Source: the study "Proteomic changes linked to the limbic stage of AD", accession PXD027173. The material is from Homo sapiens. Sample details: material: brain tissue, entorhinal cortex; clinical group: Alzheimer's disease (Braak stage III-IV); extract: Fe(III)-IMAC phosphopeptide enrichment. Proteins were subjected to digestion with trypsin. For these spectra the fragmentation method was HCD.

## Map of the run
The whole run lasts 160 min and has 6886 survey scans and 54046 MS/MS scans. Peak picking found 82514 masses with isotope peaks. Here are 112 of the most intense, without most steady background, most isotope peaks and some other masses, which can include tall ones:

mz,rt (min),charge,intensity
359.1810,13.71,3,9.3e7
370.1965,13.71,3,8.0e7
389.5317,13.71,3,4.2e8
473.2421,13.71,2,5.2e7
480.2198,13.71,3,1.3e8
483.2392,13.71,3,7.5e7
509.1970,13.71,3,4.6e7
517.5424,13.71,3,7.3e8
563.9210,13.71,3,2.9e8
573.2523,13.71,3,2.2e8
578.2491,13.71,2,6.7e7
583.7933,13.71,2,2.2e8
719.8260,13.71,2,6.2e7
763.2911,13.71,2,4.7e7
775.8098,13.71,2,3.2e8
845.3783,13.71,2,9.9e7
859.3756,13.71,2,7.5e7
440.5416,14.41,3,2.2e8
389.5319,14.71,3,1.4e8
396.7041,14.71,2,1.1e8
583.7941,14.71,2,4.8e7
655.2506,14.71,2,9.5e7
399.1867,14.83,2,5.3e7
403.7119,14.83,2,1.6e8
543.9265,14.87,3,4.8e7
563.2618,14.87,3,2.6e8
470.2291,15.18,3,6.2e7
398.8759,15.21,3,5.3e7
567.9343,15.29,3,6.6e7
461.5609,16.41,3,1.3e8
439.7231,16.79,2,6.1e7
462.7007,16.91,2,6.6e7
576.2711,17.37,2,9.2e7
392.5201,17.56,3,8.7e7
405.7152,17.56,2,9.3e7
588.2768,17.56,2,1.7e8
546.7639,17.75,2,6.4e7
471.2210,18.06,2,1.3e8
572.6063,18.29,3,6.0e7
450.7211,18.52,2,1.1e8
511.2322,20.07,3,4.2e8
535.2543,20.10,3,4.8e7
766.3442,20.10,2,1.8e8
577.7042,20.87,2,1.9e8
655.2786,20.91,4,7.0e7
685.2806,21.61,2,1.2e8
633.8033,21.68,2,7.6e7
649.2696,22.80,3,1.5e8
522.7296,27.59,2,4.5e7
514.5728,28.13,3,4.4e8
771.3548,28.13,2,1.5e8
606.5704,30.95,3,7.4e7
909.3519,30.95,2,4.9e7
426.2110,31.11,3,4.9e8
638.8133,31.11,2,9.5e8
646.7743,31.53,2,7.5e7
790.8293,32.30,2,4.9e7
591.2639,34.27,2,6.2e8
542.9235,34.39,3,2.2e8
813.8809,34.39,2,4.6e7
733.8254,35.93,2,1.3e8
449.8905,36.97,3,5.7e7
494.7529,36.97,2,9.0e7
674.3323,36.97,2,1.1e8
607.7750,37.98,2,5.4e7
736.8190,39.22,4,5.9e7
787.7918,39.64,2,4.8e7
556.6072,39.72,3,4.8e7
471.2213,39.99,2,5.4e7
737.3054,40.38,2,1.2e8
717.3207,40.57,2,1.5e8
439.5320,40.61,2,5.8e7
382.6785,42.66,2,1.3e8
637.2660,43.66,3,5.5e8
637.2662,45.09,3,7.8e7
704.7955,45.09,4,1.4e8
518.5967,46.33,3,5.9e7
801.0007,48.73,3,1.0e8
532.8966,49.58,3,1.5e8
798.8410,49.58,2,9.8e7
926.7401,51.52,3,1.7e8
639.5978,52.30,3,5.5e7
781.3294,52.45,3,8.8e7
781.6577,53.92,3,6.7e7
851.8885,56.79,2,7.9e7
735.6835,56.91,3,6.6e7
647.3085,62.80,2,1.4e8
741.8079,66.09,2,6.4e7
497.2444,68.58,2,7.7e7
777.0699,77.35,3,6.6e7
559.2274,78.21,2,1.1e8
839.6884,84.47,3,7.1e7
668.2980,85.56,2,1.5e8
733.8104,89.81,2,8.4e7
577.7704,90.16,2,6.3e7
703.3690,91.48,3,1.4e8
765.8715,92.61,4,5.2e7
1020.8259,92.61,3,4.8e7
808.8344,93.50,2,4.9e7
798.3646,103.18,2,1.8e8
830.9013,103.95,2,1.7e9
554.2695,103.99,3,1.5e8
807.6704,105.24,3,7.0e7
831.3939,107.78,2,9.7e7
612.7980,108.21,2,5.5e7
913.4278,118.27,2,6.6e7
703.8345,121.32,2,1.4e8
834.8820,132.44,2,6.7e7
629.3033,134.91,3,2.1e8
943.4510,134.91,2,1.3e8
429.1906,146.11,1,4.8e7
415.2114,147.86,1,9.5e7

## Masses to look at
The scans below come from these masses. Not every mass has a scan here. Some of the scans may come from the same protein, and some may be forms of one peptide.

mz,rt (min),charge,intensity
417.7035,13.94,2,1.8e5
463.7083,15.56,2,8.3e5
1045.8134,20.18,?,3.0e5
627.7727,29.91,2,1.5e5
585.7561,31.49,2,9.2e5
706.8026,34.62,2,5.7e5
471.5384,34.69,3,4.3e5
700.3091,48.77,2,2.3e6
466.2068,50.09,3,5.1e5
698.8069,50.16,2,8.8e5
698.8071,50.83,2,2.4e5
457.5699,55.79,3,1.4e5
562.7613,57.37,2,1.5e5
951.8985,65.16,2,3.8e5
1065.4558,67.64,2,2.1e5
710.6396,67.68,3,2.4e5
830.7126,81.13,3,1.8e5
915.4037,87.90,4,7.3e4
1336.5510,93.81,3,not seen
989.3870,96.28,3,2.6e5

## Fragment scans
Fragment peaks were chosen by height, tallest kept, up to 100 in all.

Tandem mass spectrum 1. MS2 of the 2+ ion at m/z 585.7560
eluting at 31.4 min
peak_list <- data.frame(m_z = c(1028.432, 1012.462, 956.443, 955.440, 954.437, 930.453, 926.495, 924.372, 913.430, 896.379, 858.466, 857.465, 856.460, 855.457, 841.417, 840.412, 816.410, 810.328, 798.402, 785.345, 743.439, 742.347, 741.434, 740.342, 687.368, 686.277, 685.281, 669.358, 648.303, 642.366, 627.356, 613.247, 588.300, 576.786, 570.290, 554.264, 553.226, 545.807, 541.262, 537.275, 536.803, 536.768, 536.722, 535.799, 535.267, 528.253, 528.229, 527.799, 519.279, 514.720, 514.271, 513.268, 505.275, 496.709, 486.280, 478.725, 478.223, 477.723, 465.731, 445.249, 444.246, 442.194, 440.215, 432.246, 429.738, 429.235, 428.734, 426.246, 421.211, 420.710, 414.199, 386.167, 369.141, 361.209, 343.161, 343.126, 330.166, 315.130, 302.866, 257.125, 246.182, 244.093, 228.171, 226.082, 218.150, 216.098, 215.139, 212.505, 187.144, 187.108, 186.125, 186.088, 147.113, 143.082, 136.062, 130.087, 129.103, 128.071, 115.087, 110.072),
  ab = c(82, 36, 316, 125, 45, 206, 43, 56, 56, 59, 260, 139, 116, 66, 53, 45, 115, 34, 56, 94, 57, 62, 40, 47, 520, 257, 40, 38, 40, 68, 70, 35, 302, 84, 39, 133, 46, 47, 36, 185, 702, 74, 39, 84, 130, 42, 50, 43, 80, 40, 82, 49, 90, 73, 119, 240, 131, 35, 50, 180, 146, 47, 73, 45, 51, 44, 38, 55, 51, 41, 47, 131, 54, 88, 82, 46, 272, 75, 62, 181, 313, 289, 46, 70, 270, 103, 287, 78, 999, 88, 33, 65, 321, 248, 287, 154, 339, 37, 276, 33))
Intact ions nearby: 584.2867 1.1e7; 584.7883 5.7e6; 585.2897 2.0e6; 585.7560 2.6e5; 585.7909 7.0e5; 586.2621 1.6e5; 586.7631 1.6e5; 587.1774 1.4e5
Putative IDs:
1. AANEVS(ph)SADVK - probable, 95%
From: Limbic system-associated membrane protein (LSAMP, Q13449)
Peak assignments:
115.087 a2
129.103 y1-H2O
130.087 y1-NH3
143.082 b2
147.113 y1
228.171 y2-H2O
246.182 y2
257.125 b3
315.130 internal ANE
343.161 internal NEV
361.209 y3
369.141 b4-NH3
386.167 b4
414.199 internal ANEV
432.246 y4
465.731 y9-H3PO4²⁺
514.720 y9²⁺
519.279 y5
536.768 prec-H3PO4²⁺
588.300 y6-H3PO4
686.277 y6
687.368 y7-H3PO4
785.345 y7
816.410 y8-H3PO4
896.379 y8-H2O
930.453 y9-H3PO4
1028.432 y9

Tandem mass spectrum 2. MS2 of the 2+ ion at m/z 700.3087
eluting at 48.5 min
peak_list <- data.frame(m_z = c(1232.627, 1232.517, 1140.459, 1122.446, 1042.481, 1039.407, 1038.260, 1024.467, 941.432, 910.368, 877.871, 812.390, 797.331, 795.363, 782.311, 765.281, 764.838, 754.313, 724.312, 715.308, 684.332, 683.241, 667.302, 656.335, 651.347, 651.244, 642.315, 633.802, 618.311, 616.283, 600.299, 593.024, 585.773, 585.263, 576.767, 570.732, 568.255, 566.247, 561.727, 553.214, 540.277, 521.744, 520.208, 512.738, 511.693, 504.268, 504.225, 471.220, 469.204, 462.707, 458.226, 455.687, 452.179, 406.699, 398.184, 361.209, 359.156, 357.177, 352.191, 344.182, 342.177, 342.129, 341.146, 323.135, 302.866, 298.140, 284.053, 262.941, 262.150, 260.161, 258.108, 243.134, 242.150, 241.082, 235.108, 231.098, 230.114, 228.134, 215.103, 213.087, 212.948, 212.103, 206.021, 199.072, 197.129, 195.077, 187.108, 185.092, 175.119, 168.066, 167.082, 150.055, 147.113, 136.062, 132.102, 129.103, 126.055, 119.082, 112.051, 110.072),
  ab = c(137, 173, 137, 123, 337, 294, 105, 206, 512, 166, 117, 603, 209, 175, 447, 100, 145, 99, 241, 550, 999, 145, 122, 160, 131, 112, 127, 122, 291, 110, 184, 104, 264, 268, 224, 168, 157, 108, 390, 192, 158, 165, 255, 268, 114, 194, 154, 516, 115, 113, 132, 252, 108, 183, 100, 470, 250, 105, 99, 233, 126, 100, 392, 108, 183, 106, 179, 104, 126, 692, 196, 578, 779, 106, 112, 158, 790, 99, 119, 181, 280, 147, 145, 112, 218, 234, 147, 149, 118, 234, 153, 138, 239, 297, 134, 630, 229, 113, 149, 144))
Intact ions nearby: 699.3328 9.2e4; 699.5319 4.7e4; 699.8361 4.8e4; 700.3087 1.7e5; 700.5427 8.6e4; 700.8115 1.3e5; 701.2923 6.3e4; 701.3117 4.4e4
Putative IDs:
1. S(ph)GSKENVQETQI - possible, 55%
2. SGS(ph)KENVQETQI - possible, 45%
Same sequence; the site is what is uncertain.
From: Leucine-rich repeat-containing protein 4B (LRRC4B, Q9NT99)
Peak assignments (best match):
132.102 y1
212.103 internal TQ-H2O
213.087 internal ET-H2O
228.134 internal VQ
230.114 internal TQ
231.098 internal ET
242.150 y2-H2O
243.134 y2-NH3
258.108 internal QE
260.161 y2
341.146 internal QET-H2O
342.177 b4-H3PO4
344.182 y3-NH3
357.177 internal VQE
359.156 internal QET
361.209 y3
406.699 b8-H3PO4²⁺
455.687 b8²⁺
458.226 internal VQET
471.220 b5-H3PO4
511.693 b9-NH3²⁺
520.208 b9²⁺
521.744 b10-H3PO4²⁺
561.727 b10-H2O²⁺
570.732 b10²⁺
585.263 b6-H3PO4
585.773 b11-H3PO4²⁺
600.299 y5-H2O
618.311 y5
683.241 b6
684.332 b7-H3PO4
754.313 a7
765.281 b7-NH3
782.311 b7
812.390 b8-H3PO4
910.368 b8
941.432 b9-H3PO4
1039.407 b9
1042.481 b10-H3PO4
1122.446 b10-H2O
1140.459 b10

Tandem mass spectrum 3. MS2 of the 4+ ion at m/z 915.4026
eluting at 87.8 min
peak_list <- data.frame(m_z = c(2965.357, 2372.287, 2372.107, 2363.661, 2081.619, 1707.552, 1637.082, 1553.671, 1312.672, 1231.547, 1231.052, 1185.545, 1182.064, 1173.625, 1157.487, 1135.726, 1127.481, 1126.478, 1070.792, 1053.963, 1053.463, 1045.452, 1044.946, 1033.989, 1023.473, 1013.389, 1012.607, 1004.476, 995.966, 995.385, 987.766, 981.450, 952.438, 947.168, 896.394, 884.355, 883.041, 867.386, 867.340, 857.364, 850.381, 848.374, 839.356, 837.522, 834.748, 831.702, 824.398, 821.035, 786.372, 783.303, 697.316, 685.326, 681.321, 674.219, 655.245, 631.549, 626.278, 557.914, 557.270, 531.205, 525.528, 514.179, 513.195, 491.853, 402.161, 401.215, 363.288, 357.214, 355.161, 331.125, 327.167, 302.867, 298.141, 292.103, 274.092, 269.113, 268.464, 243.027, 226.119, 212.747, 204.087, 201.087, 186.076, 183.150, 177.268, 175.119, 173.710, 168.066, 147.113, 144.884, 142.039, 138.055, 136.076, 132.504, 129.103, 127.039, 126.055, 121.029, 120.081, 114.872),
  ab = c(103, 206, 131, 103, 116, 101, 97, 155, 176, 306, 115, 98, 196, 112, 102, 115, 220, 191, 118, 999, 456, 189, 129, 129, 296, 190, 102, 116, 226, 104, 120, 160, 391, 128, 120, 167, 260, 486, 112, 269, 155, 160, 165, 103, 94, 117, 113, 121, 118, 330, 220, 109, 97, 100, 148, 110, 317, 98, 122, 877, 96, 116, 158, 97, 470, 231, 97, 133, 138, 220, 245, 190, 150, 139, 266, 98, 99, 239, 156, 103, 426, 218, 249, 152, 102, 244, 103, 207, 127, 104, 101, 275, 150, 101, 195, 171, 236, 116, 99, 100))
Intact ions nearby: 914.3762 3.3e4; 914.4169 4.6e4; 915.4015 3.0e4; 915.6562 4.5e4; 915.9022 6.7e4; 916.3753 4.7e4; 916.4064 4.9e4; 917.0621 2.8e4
Putative IDs:
1. DSQAEPTQPEQAAEAPAEGGPQTNQLETGASS(ph)PER - possible, 60%
2. DSQAEPTQPEQAAEAPAEGGPQTNQLETGAS(ph)SPER - unlikely, 25%
Same sequence; the site is what is uncertain.
From: Zinc finger and BTB domain-containing protein 20 (ZBTB20, Q9HC78)
Peak assignments (best match):
175.119 y1
298.141 internal AEP
327.167 internal PTQ
331.125 b3
355.161 internal QPE
401.215 y3
402.161 b4
513.195 b5-H2O
514.179 b5-NH3
531.205 b5
557.270 y5-H3PO4
626.278 internal PEQAAE
655.245 y5
681.321 internal PTQPEQ
685.326 y7-H3PO4
783.303 y7
786.372 y8-H3PO4
839.356 b8-H2O
857.364 b8
867.386 y16-H2O²⁺
884.355 y8
995.385 y9-H2O
1004.476 y20-H3PO4²⁺
1013.389 y9
1044.946 y20-NH3²⁺
1045.452 y20-NH3²⁺ iso1
1053.463 y20²⁺
1053.963 y20²⁺ iso1
1126.478 y10
1127.481 y10 iso1
1553.671 b15

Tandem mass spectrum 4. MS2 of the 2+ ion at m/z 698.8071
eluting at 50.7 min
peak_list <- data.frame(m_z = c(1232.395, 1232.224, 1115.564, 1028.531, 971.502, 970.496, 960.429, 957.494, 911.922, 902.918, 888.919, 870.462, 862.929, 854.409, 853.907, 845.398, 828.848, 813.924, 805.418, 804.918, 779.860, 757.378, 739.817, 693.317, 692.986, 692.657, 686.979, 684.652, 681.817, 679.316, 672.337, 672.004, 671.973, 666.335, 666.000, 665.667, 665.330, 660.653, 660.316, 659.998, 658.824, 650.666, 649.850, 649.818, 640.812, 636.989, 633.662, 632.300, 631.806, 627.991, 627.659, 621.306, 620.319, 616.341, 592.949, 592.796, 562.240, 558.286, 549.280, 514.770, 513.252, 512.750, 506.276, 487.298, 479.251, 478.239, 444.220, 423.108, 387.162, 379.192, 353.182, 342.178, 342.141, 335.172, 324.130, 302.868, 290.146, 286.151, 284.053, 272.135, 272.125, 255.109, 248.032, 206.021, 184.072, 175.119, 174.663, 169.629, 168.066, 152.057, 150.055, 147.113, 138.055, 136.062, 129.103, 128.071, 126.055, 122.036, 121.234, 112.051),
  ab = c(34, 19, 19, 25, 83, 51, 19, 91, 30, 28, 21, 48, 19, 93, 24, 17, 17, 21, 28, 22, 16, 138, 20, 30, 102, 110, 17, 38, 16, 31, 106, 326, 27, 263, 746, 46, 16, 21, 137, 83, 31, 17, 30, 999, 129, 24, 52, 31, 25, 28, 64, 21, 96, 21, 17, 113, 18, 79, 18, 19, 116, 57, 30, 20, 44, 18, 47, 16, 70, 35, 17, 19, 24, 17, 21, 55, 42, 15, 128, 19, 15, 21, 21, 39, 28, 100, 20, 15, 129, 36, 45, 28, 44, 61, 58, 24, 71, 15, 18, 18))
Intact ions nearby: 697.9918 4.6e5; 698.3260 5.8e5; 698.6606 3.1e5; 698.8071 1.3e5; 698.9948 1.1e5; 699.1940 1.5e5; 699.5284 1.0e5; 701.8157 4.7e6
Putative IDs:
1. GGS(ph)SASLHNSLMR - probable, 95%
2. GGSS(ph)ASLHNSLMR - unlikely, 5%
Same sequence; the site is what is uncertain.
From: Sodium/potassium/calcium exchanger 2 (SLC24A2, Q9UI40)
Peak assignments (best match):
175.119 y1
184.072 b3-H3PO4
342.141 b5-H3PO4
379.192 y6²⁺
479.251 y8²⁺
506.276 y4
514.770 y9²⁺
549.280 y10-H2O²⁺
558.286 y10²⁺
592.796 y11-H3PO4²⁺
620.319 y5
621.306 y12-H3PO4²⁺
649.818 prec-H3PO4²⁺
679.316 b8-H3PO4
757.378 y6
870.462 y7
957.494 y8
1028.531 y9
1115.564 y10

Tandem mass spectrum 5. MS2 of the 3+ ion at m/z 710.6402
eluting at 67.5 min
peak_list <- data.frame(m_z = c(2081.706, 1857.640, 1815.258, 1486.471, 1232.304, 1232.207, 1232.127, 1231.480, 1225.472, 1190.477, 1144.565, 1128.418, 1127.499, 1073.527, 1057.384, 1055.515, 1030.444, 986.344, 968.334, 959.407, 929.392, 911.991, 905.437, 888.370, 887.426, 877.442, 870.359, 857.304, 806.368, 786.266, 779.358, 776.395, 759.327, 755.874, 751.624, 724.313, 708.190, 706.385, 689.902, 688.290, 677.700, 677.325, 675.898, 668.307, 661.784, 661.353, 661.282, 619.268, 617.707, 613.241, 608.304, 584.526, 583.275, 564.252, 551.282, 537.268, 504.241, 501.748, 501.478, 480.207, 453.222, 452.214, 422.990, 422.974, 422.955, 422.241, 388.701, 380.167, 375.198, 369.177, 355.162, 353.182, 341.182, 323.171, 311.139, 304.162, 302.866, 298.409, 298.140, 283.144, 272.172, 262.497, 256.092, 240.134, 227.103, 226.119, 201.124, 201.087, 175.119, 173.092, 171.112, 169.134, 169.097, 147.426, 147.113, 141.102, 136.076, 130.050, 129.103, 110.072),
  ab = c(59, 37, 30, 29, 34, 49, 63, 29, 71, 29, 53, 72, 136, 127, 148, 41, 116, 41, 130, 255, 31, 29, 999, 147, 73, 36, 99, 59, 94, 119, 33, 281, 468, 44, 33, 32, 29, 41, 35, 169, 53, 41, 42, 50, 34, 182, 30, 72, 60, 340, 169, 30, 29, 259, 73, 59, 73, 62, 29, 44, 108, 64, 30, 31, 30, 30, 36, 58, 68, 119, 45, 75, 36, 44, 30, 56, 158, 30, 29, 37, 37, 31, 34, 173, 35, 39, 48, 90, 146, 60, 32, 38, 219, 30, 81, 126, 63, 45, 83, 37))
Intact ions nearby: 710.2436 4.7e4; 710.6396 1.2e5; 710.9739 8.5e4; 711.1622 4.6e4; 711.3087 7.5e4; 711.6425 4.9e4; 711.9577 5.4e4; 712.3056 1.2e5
Putative IDs:
1. VPGPAEGPAEPAAEAS(ph)DEAER - probable, 95%
From: Transmembrane protein 132A (TMEM132A, Q24JP5)
Peak assignments:
141.102 internal PA-CO
169.097 internal PA
169.134 a2
173.092 internal AE-CO
175.119 y1
201.087 internal AE
226.119 internal GPA
227.103 internal EP
240.134 internal PAA
298.140 internal PAE
304.162 y2
323.171 internal PGPA
355.162 internal GPAE
369.177 internal AEPA
375.198 y3
380.167 y7-H3PO4²⁺
422.241 b5
452.214 internal PGPAE
480.207 y9-H3PO4²⁺
504.241 y4
537.268 internal PAEPAA
551.282 b6
564.252 y11-H3PO4²⁺
608.304 b7
613.241 y11²⁺
619.268 y5
688.290 y6-H3PO4
759.327 y7-H3PO4
776.395 b9
786.266 y6
857.304 y7
877.442 a10
887.426 b10-H2O
888.370 y8-H3PO4
905.437 b10
959.407 y9-H3PO4
968.334 y8-H2O
986.344 y8
1030.444 y10-H3PO4
1055.515 b12-H2O
1057.384 y9
1073.527 b12
1127.499 y11-H3PO4
1128.418 y10
1144.565 b13
1225.472 y11

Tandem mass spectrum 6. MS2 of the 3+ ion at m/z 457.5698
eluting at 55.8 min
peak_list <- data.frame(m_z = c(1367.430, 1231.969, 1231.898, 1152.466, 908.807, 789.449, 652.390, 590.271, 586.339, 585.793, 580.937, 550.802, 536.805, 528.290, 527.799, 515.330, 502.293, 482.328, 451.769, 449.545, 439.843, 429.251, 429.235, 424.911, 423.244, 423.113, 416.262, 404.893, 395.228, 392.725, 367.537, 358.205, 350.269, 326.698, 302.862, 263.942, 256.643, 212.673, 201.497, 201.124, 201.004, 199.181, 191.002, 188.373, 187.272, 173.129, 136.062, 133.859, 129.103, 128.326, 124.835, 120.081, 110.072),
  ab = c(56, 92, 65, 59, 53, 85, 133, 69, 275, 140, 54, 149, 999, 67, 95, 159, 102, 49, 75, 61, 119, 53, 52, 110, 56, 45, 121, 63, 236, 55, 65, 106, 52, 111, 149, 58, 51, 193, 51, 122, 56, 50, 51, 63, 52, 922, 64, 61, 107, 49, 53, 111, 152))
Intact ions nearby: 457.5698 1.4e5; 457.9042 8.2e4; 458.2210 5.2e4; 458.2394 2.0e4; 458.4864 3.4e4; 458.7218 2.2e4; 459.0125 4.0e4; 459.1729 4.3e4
Putative IDs:
1. TVS(ph)TLHHVLQR - probable, 95%
From: Pyridoxal kinase (PDXK, O00764)
Peak assignments:
110.072 Imm-H
173.129 a2
201.124 b2
326.698 y5²⁺
395.228 y6²⁺
416.262 y3
424.911 prec-H3PO4³⁺
429.235 b8-H3PO4²⁺
451.769 y7²⁺
502.293 y8²⁺
515.330 y4
536.805 y9-H3PO4²⁺
585.793 y9²⁺
586.339 y10-H3PO4²⁺
652.390 y5
789.449 y6

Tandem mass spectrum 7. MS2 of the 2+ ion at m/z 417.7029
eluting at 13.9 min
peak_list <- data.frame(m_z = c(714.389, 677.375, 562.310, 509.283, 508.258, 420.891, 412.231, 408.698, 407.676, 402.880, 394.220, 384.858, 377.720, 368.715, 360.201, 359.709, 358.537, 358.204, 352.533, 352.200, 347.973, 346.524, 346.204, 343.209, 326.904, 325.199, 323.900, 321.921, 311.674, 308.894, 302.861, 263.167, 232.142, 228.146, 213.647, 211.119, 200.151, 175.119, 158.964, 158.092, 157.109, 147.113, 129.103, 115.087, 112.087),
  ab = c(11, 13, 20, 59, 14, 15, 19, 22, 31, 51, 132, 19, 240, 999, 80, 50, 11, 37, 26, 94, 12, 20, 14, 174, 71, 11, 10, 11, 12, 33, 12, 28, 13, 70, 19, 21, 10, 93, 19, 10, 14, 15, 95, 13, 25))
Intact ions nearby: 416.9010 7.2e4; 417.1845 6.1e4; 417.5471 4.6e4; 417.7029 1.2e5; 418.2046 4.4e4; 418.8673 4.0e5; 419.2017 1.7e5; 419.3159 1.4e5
Putative IDs:
1. ARPS(ph)PAR - probable, 95%
From: Glutamate receptor ionotropic, kainate 4 (GRIK4, Q16099)
Peak assignments:
112.087 Imm-R-NH3
157.109 y1-H2O
158.092 y1-NH3
175.119 y1
200.151 a2
211.119 b2-NH3
228.146 b2
325.199 b3
343.209 y3
368.715 prec-H3PO4²⁺
394.220 b4-H3PO4
408.698 prec-H2O²⁺
412.231 y4-H3PO4
509.283 y5-H3PO4
562.310 b6-H3PO4

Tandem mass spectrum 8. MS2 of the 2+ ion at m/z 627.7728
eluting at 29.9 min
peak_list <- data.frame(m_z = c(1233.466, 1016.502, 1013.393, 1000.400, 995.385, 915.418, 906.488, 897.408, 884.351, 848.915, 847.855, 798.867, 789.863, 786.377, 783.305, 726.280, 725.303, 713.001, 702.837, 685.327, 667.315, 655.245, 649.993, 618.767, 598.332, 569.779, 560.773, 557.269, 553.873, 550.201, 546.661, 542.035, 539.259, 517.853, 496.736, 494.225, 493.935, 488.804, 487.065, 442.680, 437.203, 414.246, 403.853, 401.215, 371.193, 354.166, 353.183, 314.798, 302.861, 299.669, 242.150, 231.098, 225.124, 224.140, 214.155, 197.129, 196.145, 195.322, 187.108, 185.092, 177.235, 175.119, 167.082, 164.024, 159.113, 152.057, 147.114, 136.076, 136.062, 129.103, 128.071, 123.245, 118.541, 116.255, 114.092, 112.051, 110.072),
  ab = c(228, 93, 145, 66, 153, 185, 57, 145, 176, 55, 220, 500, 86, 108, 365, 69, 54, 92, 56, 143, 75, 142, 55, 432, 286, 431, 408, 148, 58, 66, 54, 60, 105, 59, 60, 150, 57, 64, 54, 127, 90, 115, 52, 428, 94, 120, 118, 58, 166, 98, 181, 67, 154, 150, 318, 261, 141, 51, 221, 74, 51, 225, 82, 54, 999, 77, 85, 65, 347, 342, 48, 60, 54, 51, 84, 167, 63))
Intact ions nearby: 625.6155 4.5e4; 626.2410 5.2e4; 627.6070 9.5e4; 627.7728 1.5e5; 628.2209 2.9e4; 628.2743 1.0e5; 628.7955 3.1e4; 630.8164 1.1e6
Putative IDs:
1. QLETGASS(ph)PER - probable, 85%
2. QLETGAS(ph)SPER - unlikely, 15%
Same sequence; the site is what is uncertain.
From: Zinc finger and BTB domain-containing protein 20 (ZBTB20, Q9HC78)
Peak assignments (best match):
175.119 y1
214.155 a2
224.140 b2-H2O
225.124 b2-NH3
242.150 b2
353.183 b3-H2O
354.166 b3-NH3
371.193 b3
401.215 y3
442.680 y8²⁺
550.201 y4-H2O
557.269 y5-H3PO4
618.767 prec-H2O²⁺
655.245 y5
685.327 y7-H3PO4
726.280 y6
783.305 y7
786.377 y8-H3PO4
884.351 y8
915.418 y9-H3PO4
995.385 y9-H2O
1013.393 y9

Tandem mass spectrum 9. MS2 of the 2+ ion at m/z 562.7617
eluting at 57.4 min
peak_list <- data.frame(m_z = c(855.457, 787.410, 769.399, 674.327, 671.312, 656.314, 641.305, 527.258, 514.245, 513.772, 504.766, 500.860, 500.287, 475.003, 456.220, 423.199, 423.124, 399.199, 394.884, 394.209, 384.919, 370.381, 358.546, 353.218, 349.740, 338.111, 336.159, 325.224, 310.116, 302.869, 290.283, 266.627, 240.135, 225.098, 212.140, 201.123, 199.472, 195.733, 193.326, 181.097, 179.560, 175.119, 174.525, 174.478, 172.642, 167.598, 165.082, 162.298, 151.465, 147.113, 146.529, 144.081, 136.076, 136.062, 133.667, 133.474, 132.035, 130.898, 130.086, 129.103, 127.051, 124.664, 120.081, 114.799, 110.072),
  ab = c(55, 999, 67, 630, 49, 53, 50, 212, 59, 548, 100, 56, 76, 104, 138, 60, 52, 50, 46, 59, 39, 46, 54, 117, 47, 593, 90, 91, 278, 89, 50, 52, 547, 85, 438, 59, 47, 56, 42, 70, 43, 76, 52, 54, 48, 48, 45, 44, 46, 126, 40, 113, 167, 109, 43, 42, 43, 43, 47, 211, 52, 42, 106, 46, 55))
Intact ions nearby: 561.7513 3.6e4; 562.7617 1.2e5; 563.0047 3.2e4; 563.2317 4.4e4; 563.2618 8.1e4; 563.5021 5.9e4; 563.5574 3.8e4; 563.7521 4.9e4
Putative IDs:
1. S(ph)GIIFAGHDK - confident, 99%
From: Limbic system-associated membrane protein (LSAMP, Q13449)
Peak assignments:
110.072 Imm-H
120.081 Imm-F
127.051 b2-H3PO4
129.103 y1-H2O
130.086 y1-NH3
147.113 y1
240.135 b3-H3PO4
310.116 a3
338.111 b3
353.218 b4-H3PO4
394.209 y7²⁺
399.199 y3
456.220 y4
500.287 b5-H3PO4
513.772 prec-H3PO4²⁺
527.258 y5
656.314 y6-H2O
674.327 y6
769.399 y7-H2O
787.410 y7

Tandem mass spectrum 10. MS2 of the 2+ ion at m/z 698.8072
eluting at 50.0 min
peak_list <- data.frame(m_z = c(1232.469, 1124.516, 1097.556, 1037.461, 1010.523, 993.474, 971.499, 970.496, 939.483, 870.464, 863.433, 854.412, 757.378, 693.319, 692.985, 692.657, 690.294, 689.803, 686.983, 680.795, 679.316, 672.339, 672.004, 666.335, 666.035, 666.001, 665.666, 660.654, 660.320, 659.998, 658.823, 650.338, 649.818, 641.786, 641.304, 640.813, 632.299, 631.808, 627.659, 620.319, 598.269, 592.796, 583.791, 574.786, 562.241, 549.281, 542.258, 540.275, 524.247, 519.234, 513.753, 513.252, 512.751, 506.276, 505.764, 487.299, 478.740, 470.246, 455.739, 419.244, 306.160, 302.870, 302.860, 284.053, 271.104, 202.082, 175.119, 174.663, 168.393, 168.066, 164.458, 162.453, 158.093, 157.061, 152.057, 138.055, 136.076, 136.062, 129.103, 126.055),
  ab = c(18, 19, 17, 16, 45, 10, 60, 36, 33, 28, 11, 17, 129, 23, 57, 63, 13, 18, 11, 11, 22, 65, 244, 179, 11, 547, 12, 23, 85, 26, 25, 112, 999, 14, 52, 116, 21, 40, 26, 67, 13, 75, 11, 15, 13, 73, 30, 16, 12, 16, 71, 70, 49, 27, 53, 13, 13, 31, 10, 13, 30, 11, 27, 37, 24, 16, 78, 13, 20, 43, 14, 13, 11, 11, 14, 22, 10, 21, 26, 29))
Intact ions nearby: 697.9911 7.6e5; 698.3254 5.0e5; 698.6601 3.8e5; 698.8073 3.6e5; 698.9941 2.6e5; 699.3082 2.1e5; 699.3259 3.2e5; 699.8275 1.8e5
Same precursor as scan 4. A modification may sit on another residue here, which would move the fragments between the two sites. The peaks in common include that scan's y1, y4, y5, y6 and y7.
Putative IDs:
1. GGSSAS(ph)LHNSLMR - confident, 99%
From: Sodium/potassium/calcium exchanger 2 (SLC24A2, Q9UI40)
Peak assignments:
158.093 y1-NH3
175.119 y1
202.082 b3
271.104 b4-H2O
306.160 y2
419.244 y3
470.246 y8-H3PO4²⁺
505.764 y9-H3PO4²⁺
506.276 y4
519.234 y8²⁺
542.258 b7-H3PO4
549.281 y10-H3PO4²⁺
592.796 y11-H3PO4²⁺
598.269 y10²⁺
620.319 y5
641.786 y11²⁺
649.818 prec-H3PO4²⁺
679.316 b8-H3PO4
689.803 prec-H2O²⁺
690.294 prec-NH3²⁺
757.378 y6
870.464 y7
939.483 y8-H3PO4
993.474 b11-H3PO4
1010.523 y9-H3PO4
1037.461 y8
1097.556 y10-H3PO4
1124.516 b12-H3PO4

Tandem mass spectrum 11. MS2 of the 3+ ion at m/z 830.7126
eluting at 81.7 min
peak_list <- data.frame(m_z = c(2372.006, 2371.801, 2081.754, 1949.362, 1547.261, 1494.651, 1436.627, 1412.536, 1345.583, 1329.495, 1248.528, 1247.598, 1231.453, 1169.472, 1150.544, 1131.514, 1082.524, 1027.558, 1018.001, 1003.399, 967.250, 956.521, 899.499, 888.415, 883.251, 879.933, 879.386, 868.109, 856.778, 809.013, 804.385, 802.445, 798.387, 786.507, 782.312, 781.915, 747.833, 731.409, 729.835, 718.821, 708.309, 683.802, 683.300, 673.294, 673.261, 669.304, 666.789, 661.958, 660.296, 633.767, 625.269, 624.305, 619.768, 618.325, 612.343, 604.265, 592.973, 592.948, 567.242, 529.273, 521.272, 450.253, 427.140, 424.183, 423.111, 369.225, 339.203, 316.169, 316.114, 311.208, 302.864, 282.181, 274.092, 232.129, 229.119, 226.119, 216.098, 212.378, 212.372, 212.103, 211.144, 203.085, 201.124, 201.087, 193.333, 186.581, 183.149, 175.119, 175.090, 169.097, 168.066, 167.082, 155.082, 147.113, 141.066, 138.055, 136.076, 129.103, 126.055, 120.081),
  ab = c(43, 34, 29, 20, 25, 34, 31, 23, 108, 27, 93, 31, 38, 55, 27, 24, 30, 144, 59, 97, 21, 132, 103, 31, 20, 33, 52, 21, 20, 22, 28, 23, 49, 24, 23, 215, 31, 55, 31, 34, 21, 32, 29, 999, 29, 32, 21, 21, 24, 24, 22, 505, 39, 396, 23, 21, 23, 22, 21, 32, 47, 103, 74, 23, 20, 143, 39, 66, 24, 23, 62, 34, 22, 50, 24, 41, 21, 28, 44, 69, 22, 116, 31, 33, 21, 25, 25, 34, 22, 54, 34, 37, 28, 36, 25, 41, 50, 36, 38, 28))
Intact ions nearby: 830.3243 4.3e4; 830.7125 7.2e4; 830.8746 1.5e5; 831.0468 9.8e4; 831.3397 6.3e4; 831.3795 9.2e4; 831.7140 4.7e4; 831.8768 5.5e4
Putative IDs:
1. GTAEDEERDPS(ph)PVAGPALPPNYK - confident, 99%
From: GPALPP motifs-containing protein 1 (GPALPP1, Q8IXQ4)
Peak assignments:
129.103 y1-H2O
136.076 Imm-Y
141.066 b2-H2O
147.113 y1
212.103 b3-H2O
226.119 internal AGP
282.181 internal PAL
316.114 internal AED
339.203 internal GPAL
450.253 y8²⁺
521.272 y4
612.343 y12²⁺
618.325 y5
633.767 b12-H3PO4²⁺
683.300 b13-H3PO4²⁺
683.802 b13-H3PO4²⁺ iso1
718.821 b14-H3PO4²⁺
731.409 y6
802.445 y7
879.933 y16²⁺
899.499 y8
956.521 y9
1003.399 b9
1027.558 y10
1169.472 b11-H3PO4
1436.627 b14-H3PO4

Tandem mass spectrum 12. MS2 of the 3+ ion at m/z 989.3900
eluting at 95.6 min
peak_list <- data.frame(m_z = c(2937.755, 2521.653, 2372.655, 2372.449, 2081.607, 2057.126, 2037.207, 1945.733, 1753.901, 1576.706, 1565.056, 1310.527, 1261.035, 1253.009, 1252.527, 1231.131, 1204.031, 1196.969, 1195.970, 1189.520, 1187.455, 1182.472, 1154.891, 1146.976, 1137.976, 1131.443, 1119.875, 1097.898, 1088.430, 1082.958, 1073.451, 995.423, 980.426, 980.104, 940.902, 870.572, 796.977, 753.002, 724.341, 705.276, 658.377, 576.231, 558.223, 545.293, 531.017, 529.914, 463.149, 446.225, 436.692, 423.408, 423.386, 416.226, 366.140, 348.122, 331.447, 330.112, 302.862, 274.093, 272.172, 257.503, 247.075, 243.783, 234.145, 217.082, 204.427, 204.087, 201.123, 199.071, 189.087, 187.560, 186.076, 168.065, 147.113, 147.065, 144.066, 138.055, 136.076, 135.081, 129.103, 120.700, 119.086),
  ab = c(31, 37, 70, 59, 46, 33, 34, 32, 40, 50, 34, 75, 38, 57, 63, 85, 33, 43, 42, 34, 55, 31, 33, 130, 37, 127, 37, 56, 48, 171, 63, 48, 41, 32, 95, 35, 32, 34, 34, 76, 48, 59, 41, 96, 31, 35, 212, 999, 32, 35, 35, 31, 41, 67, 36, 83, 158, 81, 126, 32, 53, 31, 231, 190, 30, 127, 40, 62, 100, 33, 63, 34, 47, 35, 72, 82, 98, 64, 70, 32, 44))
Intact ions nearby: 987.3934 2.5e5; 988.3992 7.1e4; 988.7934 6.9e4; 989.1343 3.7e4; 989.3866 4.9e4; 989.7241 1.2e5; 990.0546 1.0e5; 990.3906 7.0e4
Putative IDs:
1. DTMDLESSSS(ph)EEEKEDDDDALVPDSK - possible, 45%
2. DTMDLESSS(ph)SEEEKEDDDDALVPDSK - possible, 40%
Same sequence; the site is what is uncertain.
From: Transport and Golgi organization protein 1 homolog (MIA3, Q5JRA6)
Peak assignments (best match):
129.103 y1-H2O
147.113 y1
189.087 a2
199.071 b2-H2O
217.082 b2
234.145 y2
247.075 internal MD
330.112 b3-H2O
348.122 b3
446.225 y4
463.149 b4
545.293 y5
558.223 b5-H2O
576.231 b5
658.377 y6
705.276 b6
995.423 y18-H3PO4²⁺
1131.443 y20²⁺
1146.976 y21-H3PO4²⁺
1154.891 b20²⁺
1187.455 y21-NH3²⁺
1189.520 y11
1195.970 y21²⁺
1261.035 y23-H3PO4²⁺

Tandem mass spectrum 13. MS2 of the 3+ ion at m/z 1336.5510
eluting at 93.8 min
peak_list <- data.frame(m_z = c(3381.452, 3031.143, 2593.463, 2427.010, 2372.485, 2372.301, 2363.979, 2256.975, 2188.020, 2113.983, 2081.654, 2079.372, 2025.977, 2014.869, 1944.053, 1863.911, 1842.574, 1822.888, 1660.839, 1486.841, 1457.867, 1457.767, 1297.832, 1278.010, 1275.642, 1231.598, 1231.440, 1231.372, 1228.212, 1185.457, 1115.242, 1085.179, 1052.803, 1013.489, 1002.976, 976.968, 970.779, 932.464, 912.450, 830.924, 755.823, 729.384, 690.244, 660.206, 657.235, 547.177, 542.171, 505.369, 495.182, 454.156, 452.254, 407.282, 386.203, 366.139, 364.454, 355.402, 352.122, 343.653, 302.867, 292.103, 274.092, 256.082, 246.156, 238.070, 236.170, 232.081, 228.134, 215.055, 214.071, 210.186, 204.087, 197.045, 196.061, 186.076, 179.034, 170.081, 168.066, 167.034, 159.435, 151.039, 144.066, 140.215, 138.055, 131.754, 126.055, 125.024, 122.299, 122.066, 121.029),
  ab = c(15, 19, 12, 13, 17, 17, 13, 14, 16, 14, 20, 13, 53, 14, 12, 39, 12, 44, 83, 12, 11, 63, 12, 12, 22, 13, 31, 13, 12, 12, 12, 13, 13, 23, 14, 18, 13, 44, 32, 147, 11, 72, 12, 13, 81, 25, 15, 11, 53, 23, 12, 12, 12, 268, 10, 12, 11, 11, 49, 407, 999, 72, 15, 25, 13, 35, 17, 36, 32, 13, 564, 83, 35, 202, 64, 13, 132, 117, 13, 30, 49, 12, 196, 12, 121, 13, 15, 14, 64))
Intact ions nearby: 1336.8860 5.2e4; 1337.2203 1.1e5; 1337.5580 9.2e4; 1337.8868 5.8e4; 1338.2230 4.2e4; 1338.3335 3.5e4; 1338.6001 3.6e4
Putative IDs: no reliable match

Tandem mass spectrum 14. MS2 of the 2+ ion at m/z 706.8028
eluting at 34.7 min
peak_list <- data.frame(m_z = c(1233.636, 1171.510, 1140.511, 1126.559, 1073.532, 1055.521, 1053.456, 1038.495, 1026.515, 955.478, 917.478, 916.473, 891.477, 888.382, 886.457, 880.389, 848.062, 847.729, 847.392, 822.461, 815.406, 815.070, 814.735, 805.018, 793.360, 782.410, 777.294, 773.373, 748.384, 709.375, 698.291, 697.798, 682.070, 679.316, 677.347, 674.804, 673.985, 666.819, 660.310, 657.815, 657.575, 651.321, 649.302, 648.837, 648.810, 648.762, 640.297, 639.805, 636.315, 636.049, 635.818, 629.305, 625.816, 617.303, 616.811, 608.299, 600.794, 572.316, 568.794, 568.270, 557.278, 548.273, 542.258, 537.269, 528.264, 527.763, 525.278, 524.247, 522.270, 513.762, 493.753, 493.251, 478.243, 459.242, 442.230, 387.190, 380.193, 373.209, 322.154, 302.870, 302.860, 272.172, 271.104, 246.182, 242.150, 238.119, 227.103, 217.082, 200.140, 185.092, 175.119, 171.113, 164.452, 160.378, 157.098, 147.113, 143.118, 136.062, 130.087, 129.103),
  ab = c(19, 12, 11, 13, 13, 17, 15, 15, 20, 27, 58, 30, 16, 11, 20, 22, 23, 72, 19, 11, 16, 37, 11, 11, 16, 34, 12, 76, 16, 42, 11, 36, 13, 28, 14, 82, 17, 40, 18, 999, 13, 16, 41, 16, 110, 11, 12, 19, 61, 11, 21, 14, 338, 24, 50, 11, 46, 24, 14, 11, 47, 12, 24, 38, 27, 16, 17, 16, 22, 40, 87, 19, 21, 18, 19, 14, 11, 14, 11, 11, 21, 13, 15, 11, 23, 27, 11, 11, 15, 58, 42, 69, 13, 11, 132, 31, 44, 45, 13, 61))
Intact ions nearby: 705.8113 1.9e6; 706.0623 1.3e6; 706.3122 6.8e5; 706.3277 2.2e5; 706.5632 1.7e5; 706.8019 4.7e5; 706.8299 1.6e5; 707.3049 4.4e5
Against scan 10, this peptide measures about 15.99 Da heavier. Recurring here: scan 10's y1. Shifted by that mass: that scan's y2 to 322.154, y4 to 522.270, y5 to 636.315, y6 to 773.373, y7 to 886.457.
Putative IDs:
1. GGSSAS(ph)LHNSLM(ox)R - confident, 99%
From: Sodium/potassium/calcium exchanger 2 (SLC24A2, Q9UI40)
Peak assignments:
175.119 y1
271.104 b4-H2O
322.154 y2
387.190 y6²⁺
478.243 y8-H3PO4²⁺
513.762 y9-H3PO4²⁺
522.270 y4
542.258 b7-H3PO4
557.278 y10-H3PO4²⁺
572.316 y5-CH4SO
600.794 y11-H3PO4²⁺
629.305 y12-H3PO4²⁺
636.315 y5
657.815 prec-H3PO4²⁺
674.804 prec-CH4SO²⁺
679.316 b8-H3PO4
697.798 prec-H2O²⁺
698.291 prec-NH3²⁺
709.375 y6-CH4SO
773.373 y6
777.294 b8
793.360 b9-H3PO4
822.461 y7-CH4SO
880.389 b10-H3PO4
886.457 y7
955.478 y8-H3PO4
1026.515 y9-H3PO4
1053.456 y8
1140.511 b12-H3PO4

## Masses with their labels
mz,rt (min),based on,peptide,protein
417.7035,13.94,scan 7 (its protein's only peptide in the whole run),ARPS(ph)PAR,GRIK4 (rests on one peptide)
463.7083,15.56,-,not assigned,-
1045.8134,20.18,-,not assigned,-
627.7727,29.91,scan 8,QLETGASS(ph)PER (site uncertain),ZBTB20
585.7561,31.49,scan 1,AANEVS(ph)SADVK,LSAMP
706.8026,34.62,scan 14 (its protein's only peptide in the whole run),GGSSAS(ph)LHNSLM(ox)R,SLC24A2 (rests on one peptide)
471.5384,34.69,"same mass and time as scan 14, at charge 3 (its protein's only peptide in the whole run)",GGSSAS(ph)LHNSLM(ox)R,SLC24A2 (rests on one peptide)
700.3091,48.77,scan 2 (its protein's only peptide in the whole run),S(ph)GSKENVQETQI (site uncertain),LRRC4B (rests on one peptide)
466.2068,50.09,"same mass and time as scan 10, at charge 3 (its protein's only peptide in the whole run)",GGSSAS(ph)LHNSLMR,SLC24A2 (rests on one peptide)
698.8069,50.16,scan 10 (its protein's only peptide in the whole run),GGSSAS(ph)LHNSLMR,SLC24A2 (rests on one peptide)
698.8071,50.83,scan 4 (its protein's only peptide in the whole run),GGS(ph)SASLHNSLMR (site uncertain),SLC24A2 (rests on one peptide)
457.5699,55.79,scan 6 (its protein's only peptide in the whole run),TVS(ph)TLHHVLQR,PDXK (rests on one peptide)
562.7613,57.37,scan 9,S(ph)GIIFAGHDK,LSAMP
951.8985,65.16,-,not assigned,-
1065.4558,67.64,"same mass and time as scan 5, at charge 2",VPGPAEGPAEPAAEAS(ph)DEAER,TMEM132A
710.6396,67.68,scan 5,VPGPAEGPAEPAAEAS(ph)DEAER,TMEM132A
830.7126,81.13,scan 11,GTAEDEERDPS(ph)PVAGPALPPNYK,GPALPP1
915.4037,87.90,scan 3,DSQAEPTQPEQAAEAPAEGGPQTNQLETGASS(ph)PER (site uncertain),ZBTB20
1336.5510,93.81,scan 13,not assigned,-
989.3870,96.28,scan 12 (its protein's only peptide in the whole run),DTMDLESSSS(ph)EEEKEDDDDALVPDSK (site uncertain),MIA3 (rests on one peptide)

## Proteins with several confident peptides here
- Scans 1 and 9: 2 peptides of Limbic system-associated membrane protein (LSAMP, Q13449). These scans cover residues 68-77 and 199-209 of its 338 residues.
- Scans 3 and 8: 2 peptides of Zinc finger and BTB domain-containing protein 20 (ZBTB20, Q9HC78). These scans cover residues 401-435 of its 741 residues.